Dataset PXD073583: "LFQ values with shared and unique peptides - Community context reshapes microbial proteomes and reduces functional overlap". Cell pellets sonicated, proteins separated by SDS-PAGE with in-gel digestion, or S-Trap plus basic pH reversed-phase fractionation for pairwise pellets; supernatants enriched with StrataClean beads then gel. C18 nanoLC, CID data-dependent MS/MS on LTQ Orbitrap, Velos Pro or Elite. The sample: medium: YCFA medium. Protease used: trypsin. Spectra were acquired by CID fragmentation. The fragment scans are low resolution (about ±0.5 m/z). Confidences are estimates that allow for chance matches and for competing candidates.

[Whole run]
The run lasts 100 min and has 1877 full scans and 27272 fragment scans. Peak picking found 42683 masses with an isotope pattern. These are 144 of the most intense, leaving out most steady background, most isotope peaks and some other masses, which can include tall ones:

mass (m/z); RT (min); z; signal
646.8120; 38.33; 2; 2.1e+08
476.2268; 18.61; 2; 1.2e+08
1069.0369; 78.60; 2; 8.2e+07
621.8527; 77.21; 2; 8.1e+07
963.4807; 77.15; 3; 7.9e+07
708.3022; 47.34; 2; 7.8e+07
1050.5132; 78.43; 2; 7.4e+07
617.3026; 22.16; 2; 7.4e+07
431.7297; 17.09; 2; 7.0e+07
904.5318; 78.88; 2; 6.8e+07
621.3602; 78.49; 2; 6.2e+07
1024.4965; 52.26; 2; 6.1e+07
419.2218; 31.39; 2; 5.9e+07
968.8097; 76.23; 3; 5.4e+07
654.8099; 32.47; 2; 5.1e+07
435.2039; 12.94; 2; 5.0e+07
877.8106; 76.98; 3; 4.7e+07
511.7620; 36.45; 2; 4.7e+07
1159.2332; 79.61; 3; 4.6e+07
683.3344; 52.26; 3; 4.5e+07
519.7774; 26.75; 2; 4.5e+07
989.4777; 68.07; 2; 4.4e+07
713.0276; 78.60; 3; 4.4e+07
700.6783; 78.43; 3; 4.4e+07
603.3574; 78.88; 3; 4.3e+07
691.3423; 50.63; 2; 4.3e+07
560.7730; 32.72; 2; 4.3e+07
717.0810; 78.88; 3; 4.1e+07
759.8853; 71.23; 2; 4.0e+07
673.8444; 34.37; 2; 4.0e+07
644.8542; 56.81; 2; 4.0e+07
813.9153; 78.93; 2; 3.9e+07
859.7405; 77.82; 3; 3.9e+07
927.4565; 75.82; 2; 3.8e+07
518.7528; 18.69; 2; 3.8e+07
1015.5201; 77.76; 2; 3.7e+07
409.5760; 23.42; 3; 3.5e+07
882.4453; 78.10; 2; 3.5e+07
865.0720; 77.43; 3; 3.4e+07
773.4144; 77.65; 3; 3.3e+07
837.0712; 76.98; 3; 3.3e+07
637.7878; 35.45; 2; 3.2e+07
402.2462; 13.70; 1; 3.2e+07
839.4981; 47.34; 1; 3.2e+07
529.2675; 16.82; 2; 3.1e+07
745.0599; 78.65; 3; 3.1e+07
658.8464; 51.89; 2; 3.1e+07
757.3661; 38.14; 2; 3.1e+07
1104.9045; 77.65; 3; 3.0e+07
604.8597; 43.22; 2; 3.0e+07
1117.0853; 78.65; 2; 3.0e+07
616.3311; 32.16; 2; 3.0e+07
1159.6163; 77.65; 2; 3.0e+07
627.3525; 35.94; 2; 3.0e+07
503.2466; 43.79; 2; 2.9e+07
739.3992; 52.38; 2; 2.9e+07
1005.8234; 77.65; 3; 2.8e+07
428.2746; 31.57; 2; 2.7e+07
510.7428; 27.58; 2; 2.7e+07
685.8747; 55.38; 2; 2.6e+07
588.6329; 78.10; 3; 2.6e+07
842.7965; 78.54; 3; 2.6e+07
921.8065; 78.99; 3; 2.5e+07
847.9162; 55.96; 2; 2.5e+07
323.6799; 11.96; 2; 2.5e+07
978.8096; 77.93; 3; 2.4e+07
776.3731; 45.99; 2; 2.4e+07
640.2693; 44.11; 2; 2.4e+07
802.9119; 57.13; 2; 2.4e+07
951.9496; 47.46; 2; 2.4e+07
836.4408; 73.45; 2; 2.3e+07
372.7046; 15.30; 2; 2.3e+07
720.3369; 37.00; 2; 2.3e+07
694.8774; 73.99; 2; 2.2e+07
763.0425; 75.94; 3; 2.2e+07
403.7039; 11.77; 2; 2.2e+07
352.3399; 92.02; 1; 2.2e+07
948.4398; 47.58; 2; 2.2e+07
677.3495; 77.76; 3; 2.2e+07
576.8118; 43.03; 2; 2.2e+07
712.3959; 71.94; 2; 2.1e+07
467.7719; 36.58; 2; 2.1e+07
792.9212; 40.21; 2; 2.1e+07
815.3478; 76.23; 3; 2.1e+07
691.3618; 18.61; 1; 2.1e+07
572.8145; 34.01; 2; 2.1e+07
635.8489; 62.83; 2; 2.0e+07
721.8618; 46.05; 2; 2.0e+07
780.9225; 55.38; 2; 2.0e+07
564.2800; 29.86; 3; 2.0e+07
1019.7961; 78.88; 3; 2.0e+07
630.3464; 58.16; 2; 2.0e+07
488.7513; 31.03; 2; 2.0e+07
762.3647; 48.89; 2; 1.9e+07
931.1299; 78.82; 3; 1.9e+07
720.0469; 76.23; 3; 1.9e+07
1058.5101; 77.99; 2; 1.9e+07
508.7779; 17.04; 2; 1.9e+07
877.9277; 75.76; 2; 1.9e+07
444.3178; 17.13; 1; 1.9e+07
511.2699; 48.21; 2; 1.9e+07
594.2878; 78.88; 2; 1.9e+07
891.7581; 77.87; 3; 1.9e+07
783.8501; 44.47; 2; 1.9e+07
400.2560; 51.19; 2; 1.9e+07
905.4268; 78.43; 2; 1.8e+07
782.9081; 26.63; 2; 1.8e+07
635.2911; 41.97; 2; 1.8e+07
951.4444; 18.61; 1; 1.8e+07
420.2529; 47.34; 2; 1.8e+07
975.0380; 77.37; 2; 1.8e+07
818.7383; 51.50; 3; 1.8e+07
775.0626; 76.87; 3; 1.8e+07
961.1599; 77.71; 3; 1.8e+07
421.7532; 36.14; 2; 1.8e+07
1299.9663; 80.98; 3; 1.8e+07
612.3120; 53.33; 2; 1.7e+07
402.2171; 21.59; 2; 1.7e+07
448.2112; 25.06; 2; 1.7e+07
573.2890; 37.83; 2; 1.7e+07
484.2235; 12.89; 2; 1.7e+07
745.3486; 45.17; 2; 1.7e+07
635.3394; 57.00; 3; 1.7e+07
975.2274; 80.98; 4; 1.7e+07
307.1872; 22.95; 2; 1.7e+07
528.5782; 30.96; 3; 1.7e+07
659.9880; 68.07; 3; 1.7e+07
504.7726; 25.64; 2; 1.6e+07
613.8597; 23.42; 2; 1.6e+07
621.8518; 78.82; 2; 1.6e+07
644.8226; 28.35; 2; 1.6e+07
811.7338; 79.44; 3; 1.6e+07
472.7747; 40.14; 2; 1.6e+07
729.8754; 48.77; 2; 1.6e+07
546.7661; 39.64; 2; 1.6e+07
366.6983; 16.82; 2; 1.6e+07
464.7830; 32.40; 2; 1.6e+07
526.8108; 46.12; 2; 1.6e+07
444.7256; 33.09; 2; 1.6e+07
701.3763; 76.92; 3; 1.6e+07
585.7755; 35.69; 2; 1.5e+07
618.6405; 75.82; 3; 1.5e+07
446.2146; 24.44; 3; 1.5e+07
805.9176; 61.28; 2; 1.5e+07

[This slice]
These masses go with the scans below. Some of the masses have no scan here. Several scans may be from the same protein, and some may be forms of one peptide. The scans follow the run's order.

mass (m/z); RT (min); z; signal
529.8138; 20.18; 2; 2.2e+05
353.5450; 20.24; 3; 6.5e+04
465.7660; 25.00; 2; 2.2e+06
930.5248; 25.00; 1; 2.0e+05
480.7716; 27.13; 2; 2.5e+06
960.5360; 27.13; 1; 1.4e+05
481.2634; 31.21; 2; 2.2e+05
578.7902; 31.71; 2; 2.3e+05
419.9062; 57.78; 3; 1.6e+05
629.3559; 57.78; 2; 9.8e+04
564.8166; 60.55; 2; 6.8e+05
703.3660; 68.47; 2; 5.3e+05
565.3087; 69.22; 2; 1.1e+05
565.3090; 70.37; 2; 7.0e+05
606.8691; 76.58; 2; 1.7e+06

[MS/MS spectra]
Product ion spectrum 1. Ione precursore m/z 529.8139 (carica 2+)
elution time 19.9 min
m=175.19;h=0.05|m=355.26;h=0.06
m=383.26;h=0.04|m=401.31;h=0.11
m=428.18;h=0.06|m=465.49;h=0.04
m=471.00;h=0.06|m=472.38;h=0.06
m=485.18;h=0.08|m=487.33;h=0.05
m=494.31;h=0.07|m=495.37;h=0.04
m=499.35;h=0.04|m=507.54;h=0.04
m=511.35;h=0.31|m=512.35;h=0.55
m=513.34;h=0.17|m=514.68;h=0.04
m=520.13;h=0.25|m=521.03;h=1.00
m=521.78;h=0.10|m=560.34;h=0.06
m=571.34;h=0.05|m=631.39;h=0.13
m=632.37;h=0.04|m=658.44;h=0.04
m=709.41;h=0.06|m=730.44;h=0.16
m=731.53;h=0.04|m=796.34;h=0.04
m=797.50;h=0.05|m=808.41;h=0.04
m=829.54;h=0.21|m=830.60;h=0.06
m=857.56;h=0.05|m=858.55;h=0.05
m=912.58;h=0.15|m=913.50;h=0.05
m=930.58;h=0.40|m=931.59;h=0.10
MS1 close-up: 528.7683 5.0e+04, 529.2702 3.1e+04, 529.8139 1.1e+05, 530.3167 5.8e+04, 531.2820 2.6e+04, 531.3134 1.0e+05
Interpreted peaks: b4 at 428.18, y4-NH3 at 472.38, b5 at 499.35, p-H2O++ at 521.03, y5 at 560.34, y6 at 631.39, y6 isotope at 632.37, y7 at 730.44, y7 isotope at 731.53, b8 at 797.50, y8 at 829.54, y8 isotope at 830.60, b9 at 912.58, y9 at 930.58, y9 isotope at 931.59
Proposed sequence: KTVVAANLDK (98%)

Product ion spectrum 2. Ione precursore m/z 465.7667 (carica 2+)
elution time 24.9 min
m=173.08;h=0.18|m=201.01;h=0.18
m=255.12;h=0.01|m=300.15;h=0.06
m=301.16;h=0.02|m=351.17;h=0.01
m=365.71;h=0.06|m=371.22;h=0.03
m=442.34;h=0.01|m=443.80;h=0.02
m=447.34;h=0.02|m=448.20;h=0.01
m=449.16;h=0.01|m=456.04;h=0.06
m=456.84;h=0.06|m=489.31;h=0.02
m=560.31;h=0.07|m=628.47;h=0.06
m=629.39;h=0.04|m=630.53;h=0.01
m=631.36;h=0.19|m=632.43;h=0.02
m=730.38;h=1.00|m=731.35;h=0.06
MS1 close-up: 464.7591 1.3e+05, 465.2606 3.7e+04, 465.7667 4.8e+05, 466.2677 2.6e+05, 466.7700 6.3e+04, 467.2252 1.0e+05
Compared with scan 1, this peptide measures about 128.09 Da lighter. The peaks in common include that scan's y5, y6 and y7. Moved by the same mass: scan 1's b4 to 300.15 (b3 here), b5 to 371.22 (b4 here).
Interpreted peaks: a2 at 173.08, b2 at 201.01, b3 at 300.15, y7++ at 365.71, b4 at 371.22, b5 at 442.34, p-H2O++ at 456.84, y4 at 489.31, y5 at 560.31, y6 at 631.36, y6 isotope at 632.43, y7 at 730.38, y7 isotope at 731.35
Proposed sequence: TVVAANLDK (99%)

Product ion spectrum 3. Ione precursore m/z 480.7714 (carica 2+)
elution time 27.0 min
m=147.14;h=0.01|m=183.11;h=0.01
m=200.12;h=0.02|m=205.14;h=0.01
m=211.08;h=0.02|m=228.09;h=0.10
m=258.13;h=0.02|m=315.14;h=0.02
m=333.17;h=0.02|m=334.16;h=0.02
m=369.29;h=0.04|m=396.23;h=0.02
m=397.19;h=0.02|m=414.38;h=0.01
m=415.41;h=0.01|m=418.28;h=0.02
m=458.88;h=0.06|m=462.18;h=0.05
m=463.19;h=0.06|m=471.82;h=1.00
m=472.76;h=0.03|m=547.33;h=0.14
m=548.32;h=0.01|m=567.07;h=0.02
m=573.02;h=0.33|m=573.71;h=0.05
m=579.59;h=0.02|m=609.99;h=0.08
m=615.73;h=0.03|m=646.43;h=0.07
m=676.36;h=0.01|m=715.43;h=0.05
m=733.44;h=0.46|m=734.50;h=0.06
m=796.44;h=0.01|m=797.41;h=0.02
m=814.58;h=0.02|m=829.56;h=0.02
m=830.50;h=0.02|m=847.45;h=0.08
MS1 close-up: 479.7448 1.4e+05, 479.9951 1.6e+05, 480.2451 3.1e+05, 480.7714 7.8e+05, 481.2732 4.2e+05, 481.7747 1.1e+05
Interpreted peaks: y1 at 147.14, b2-NH3 at 211.08, b2 at 228.09, b3 at 315.14, b4-NH3 at 397.19, y4 at 418.28, p-H2O++ at 471.82, y5 at 547.33, y5 isotope at 548.32, y6 at 646.43, y7-H2O at 715.43, y7 at 733.44, y7 isotope at 734.50, y8 at 847.45
Proposed sequence: INSVESAIK (99%)

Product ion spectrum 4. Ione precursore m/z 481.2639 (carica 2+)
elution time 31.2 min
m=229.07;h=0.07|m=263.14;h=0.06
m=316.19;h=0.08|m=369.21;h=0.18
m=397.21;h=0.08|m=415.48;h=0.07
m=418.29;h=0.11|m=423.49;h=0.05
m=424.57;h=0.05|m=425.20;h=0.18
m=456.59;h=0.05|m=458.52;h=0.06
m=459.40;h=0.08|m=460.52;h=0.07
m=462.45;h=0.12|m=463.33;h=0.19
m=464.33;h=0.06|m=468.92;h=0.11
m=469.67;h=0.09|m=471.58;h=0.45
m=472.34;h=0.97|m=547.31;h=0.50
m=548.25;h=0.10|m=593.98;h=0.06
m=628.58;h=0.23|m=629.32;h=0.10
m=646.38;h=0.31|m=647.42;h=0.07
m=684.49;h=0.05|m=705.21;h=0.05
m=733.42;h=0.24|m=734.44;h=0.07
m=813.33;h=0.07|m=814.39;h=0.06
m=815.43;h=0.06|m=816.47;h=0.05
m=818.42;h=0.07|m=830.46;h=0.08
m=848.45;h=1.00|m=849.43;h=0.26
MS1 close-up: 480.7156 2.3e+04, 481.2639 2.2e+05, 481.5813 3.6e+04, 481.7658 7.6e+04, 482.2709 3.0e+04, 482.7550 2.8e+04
Compared with scan 3, this peptide measures about 0.98 Da heavier. Recurring here: that scan's y4, y5, y6 and y7.
Interpreted peaks: b2 at 229.07, b3 at 316.19, b4-H2O at 397.21, y4 at 418.29, y8++ at 425.20, p-H2O++ at 472.34, y5 at 547.31, y5 isotope at 548.25, y6-NH3 at 629.32, y6 at 646.38, y6 isotope at 647.42, y7 at 733.42, y7 isotope at 734.44, b8 at 815.43, y8-H2O at 830.46, y8 at 848.45, y8 isotope at 849.43
Proposed sequence: IN[Deamidated]SVESAIK (99%)

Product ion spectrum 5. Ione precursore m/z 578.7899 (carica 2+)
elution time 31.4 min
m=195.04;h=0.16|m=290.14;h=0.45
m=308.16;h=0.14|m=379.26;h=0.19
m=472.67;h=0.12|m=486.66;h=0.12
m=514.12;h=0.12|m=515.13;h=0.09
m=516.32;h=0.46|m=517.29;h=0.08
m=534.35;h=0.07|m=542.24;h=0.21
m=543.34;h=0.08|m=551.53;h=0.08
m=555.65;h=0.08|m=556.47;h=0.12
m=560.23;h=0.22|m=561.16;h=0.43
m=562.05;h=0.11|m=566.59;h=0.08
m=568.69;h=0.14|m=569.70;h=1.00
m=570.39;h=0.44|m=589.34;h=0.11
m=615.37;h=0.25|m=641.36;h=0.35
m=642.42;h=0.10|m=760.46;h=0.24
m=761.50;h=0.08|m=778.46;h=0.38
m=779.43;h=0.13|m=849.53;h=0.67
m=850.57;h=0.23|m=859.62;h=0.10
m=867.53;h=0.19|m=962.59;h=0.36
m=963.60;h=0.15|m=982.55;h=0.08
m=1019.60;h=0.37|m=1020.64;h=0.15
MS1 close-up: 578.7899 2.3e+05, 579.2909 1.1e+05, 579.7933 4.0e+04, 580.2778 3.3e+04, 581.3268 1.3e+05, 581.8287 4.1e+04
Interpreted peaks: b2 at 195.04, y2 at 290.14, b3 at 308.16, b4 at 379.26, y4 at 516.32, y4 isotope at 517.29, b5 at 542.24, b5 isotope at 543.34, p-H2O++ at 569.70, y5 at 615.37, b6 at 641.36, b6 isotope at 642.42, y6-H2O at 760.46, y6 at 778.46, y6 isotope at 779.43, y7 at 849.53, y7 isotope at 850.57, b8 at 867.53, y8 at 962.59, y8 isotope at 963.60, b9 at 982.55, y9 at 1019.60, y9 isotope at 1020.64
Proposed sequence: HGLAYVPEDR (99%)

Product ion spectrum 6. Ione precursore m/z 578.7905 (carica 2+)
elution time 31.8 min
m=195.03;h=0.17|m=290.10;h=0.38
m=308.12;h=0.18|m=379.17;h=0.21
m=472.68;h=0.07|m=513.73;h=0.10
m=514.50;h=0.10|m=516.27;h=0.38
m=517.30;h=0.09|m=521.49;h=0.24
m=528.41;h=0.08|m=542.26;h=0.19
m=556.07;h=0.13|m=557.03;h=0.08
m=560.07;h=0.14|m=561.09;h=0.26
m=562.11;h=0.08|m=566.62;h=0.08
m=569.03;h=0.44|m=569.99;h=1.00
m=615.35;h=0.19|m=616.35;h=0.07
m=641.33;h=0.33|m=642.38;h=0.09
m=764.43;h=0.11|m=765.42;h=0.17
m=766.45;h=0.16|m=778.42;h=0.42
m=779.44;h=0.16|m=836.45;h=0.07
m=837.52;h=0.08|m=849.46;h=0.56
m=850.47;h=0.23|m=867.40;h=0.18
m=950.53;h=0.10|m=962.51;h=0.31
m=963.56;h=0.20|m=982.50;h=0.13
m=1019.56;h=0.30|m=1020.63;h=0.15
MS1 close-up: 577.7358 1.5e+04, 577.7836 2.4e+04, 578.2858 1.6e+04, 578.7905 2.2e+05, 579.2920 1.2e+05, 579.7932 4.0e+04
The same precursor as scan 5 and at about the same time. Shared peaks include that scan's b9, y2, y4, y5, y6, y7, y8 and y9.
Interpreted peaks: b2 at 195.03, y2 at 290.10, b3 or y5++ at 308.12, b4 at 379.17, y8-H2O++ at 472.68, y4 at 516.27, y4 isotope at 517.30, b5 at 542.26, p-H2O++ at 569.99, y5 at 615.35, y5 isotope at 616.35, b6 at 641.33, b6 isotope at 642.38, y6 at 778.42, y6 isotope at 779.44, y7 at 849.46, y7 isotope at 850.47, b8 at 867.40, y8 at 962.51, y8 isotope at 963.56, b9 at 982.50, y9 at 1019.56, y9 isotope at 1020.63
Proposed sequence: HGLAYVPEDR (99%)

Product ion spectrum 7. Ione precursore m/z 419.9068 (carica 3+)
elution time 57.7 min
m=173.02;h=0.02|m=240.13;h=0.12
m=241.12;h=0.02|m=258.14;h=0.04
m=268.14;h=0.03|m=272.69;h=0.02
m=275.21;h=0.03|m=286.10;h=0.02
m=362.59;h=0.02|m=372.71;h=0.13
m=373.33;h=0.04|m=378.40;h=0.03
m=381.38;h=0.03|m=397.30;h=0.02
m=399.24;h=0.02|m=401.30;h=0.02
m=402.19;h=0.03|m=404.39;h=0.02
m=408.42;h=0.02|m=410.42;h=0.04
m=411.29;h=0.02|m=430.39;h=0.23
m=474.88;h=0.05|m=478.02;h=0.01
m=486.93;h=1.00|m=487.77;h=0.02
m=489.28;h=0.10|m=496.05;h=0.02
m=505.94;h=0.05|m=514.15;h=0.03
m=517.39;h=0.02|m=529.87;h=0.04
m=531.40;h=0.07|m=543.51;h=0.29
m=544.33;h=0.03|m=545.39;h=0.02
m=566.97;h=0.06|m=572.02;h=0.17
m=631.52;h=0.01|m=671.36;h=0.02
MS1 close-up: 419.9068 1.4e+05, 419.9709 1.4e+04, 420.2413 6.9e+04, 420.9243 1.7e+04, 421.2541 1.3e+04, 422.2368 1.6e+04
Interpreted peaks: b2 at 173.02, b3-H2O at 268.14, y2 at 275.21, b3 at 286.10, y6++ at 372.71, y7++ at 430.39, y8++ at 486.93, b5 at 514.15, y9++ at 543.51, y10++ at 572.02
Proposed sequence: N[Deamidated]GLLDLNLEKK (99%)

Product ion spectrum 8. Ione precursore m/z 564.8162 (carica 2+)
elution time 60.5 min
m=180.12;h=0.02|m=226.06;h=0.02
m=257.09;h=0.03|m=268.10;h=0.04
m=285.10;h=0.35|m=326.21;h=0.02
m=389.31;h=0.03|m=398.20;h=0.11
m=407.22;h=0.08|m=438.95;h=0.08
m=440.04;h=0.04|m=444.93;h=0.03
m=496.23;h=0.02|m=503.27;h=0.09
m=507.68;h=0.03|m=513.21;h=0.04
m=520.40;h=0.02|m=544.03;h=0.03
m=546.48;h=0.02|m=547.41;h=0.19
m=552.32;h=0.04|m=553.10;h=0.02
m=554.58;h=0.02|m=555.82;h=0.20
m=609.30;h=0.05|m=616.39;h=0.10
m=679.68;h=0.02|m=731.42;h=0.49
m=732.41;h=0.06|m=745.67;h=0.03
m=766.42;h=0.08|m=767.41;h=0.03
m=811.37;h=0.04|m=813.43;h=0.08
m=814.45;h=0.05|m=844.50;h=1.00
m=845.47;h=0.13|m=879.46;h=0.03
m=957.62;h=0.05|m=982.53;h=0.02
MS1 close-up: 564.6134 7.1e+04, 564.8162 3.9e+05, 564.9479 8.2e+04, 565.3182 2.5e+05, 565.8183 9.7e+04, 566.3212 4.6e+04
Interpreted peaks: a3 at 257.09, b3-NH3 at 268.10, b3 at 285.10, y3 at 389.31, b4 at 398.20, b5-NH3 at 496.23, y4 at 503.27, b5 at 513.21, p-H2O++ at 555.82, b6-NH3 at 609.30, y5 at 616.39, y6 at 731.42, y6 isotope at 732.41, y7 at 844.50, y7 isotope at 845.47, y8 at 957.62, b9 at 982.53
Proposed sequence: NGLLDLNLEK (99%)

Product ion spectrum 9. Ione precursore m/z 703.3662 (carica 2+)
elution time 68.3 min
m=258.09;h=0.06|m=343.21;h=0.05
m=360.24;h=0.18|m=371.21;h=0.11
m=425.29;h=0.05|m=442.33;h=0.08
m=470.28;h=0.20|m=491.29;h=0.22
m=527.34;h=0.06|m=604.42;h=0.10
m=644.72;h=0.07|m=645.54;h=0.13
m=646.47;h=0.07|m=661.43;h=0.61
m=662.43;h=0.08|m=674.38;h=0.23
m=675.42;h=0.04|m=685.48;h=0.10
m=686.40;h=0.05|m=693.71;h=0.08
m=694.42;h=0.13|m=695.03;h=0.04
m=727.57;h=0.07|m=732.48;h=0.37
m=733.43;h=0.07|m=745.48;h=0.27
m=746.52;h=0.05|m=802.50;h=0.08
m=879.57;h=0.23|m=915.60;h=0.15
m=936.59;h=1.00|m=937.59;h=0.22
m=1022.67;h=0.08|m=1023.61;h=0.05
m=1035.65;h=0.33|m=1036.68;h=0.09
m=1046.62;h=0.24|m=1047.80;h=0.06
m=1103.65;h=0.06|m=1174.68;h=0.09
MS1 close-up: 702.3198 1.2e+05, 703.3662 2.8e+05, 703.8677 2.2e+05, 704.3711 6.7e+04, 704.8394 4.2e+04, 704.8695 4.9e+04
Interpreted peaks: b3 at 258.09, y4 at 360.24, b4 at 371.21, a5 at 442.33, b5 at 470.28, y5 at 491.29, b6 at 527.34, y6 at 604.42, y7 at 661.43, y7 isotope at 662.43, b7 at 674.38, b7 isotope at 675.42, p-H2O++ at 694.42, b8-H2O at 727.57, y8 at 732.48, y8 isotope at 733.43, b8 at 745.48, b8 isotope at 746.52, b9 at 802.50, y9 at 879.57, b10 at 915.60, y10 at 936.59, y10 isotope at 937.59, y11 at 1035.65, y11 isotope at 1036.68, b11 at 1046.62, b11 isotope at 1047.80, b12 at 1103.65, b13 at 1174.68
Proposed sequence: AGEIVGFAGLMGAGR (99%)

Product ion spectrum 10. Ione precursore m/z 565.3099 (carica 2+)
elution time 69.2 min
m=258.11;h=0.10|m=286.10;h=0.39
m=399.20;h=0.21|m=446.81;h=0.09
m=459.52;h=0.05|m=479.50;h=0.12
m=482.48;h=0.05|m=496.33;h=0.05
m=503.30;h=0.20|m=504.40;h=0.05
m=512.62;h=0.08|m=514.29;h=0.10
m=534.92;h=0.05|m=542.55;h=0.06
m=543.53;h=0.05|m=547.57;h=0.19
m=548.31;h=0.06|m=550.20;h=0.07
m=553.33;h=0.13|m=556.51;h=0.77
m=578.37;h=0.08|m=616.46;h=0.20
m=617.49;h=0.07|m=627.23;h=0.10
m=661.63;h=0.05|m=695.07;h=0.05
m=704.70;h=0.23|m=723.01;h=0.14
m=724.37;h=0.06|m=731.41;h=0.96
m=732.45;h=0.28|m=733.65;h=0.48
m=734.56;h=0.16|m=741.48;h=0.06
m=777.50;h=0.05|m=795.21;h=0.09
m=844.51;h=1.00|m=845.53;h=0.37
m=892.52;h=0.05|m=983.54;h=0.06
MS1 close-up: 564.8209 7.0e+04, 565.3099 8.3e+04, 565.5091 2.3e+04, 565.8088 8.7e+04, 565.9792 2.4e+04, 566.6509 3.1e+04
Against scan 8, this peptide measures about 0.99 Da heavier. The peaks in common include that scan's y4, y5, y6 and y7.
Interpreted peaks: a3 or y2-H2O at 258.11, b3 at 286.10, b4 at 399.20, y8++ at 479.50, b5-H2O at 496.33, y4 at 503.30, y4 isotope at 504.40, b5 at 514.29, p-H2O++ at 556.51, y5 at 616.46, y5 isotope at 617.49, b6 at 627.23, b7-NH3 at 724.37, y6 at 731.41, y6 isotope at 732.45, b7 at 741.48, y7 at 844.51, y7 isotope at 845.53, b9 at 983.54
Proposed sequence: N[Deamidated]GLLDLNLEK (95%)

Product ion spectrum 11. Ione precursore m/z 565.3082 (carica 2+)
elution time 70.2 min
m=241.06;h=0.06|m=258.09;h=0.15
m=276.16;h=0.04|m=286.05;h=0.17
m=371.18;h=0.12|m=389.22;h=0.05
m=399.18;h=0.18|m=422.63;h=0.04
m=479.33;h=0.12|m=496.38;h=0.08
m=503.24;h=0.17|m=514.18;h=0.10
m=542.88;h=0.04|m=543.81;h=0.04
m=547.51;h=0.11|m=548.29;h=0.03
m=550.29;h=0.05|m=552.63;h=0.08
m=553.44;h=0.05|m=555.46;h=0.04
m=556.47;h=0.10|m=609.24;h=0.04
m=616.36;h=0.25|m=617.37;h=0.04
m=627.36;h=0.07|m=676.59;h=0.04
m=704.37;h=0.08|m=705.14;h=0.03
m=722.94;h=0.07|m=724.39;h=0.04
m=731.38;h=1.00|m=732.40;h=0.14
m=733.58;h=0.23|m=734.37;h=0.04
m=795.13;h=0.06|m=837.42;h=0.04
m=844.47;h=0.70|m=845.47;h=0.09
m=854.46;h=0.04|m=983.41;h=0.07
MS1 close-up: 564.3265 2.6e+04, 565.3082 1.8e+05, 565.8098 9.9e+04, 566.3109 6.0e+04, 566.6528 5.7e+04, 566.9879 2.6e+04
The same precursor as scan 10. Recurring here: scan 10's b5, b6, b9, y4, y5, y6, y7 and y8++.
Interpreted peaks: a3 or y2-H2O at 258.09, y2 at 276.16, b3 at 286.05, a4 or y3-H2O at 371.18, y3 at 389.22, b4 at 399.18, y7++ at 422.63, y8++ at 479.33, y4 at 503.24, b5 at 514.18, p-H2O++ at 556.47, b6-H2O at 609.24, y5 at 616.36, y5 isotope at 617.37, b6 at 627.36, b7-NH3 at 724.39, y6 at 731.38, y6 isotope at 732.40, b8-NH3 at 837.42, y7 at 844.47, y7 isotope at 845.47, b8 at 854.46, b9 at 983.41
Proposed sequence: N[Deamidated]GLLDLNLEK (98%)

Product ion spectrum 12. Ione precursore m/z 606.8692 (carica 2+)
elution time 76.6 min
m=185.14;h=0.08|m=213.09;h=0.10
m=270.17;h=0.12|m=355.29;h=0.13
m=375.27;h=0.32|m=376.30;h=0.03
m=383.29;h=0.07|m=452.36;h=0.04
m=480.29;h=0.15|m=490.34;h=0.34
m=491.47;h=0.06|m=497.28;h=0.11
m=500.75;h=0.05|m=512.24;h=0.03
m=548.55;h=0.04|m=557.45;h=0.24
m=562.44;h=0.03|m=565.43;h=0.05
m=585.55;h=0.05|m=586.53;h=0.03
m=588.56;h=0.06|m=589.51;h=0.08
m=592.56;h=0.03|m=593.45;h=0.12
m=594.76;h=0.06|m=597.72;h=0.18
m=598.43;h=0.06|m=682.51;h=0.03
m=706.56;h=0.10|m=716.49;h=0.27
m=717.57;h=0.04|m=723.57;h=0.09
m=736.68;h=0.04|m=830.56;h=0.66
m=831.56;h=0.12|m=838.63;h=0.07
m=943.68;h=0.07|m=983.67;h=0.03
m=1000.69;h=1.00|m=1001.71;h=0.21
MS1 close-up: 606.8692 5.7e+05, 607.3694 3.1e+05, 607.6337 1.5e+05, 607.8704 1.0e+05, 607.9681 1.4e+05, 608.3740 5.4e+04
Interpreted peaks: a2 at 185.14, b2 at 213.09, b3 at 270.17, a4 at 355.29, y3 at 375.27, y3 isotope at 376.30, b4 at 383.29, b5-NH3 at 480.29, y4 at 490.34, y4 isotope at 491.47, b5 at 497.28, y10++ at 557.45, y5-H2O at 585.55, b6-H2O at 592.56, b6-NH3 at 593.45, p-H2O++ at 597.72, b7-NH3 at 706.56, y6 at 716.49, y6 isotope at 717.57, b7 at 723.57, y7 at 830.56, y7 isotope at 831.56, b8 at 838.63, y8 at 943.68, y9-NH3 at 983.67, y9 at 1000.69, y9 isotope at 1001.71
Proposed sequence: VLGLNLLDSIR (99%)

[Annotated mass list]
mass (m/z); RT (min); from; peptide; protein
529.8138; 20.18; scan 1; KTVVAANLDK; Putative multiple sugar transport system ATP-binding protein (A0A1M5WP58)
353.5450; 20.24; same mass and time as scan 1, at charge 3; KTVVAANLDK; Putative multiple sugar transport system ATP-binding protein (A0A1M5WP58)
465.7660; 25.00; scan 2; TVVAANLDK; Putative multiple sugar transport system ATP-binding protein (A0A1M5WP58)
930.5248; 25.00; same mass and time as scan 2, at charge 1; TVVAANLDK; Putative multiple sugar transport system ATP-binding protein (A0A1M5WP58)
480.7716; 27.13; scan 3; INSVESAIK; Putative multiple sugar transport system ATP-binding protein (A0A1M5WP58)
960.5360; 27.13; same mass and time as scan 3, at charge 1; INSVESAIK; Putative multiple sugar transport system ATP-binding protein (A0A1M5WP58)
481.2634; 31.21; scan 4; IN[Deamidated]SVESAIK; Putative multiple sugar transport system ATP-binding protein (A0A1M5WP58)
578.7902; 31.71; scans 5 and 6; HGLAYVPEDR; Putative multiple sugar transport system ATP-binding protein (A0A1M5WP58)
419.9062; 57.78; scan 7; N[Deamidated]GLLDLNLEKK; Putative multiple sugar transport system ATP-binding protein (A0A1M5WP58)
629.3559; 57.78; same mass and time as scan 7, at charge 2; N[Deamidated]GLLDLNLEKK; Putative multiple sugar transport system ATP-binding protein (A0A1M5WP58)
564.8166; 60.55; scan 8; NGLLDLNLEK; Putative multiple sugar transport system ATP-binding protein (A0A1M5WP58)
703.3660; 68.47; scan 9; AGEIVGFAGLMGAGR; Putative multiple sugar transport system ATP-binding protein (A0A1M5WP58)
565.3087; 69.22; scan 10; N[Deamidated]GLLDLNLEK; Putative multiple sugar transport system ATP-binding protein (A0A1M5WP58)
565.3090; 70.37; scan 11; N[Deamidated]GLLDLNLEK; Putative multiple sugar transport system ATP-binding protein (A0A1M5WP58)
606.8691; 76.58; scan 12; VLGLNLLDSIR; Putative multiple sugar transport system ATP-binding protein (A0A1M5WP58)

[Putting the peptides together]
- Scans 1, 2, 3, 4, 5, 6, 7, 8, 9, 10, 11 and 12: 8 peptides of Putative multiple sugar transport system ATP-binding protein (SAMN02745229_01099, A0A1M5WP58, Butyrivibrio fibrisolvens). These scans cover residues 291-305, 334-352, 354-374 and 378-388 of its 511 residues.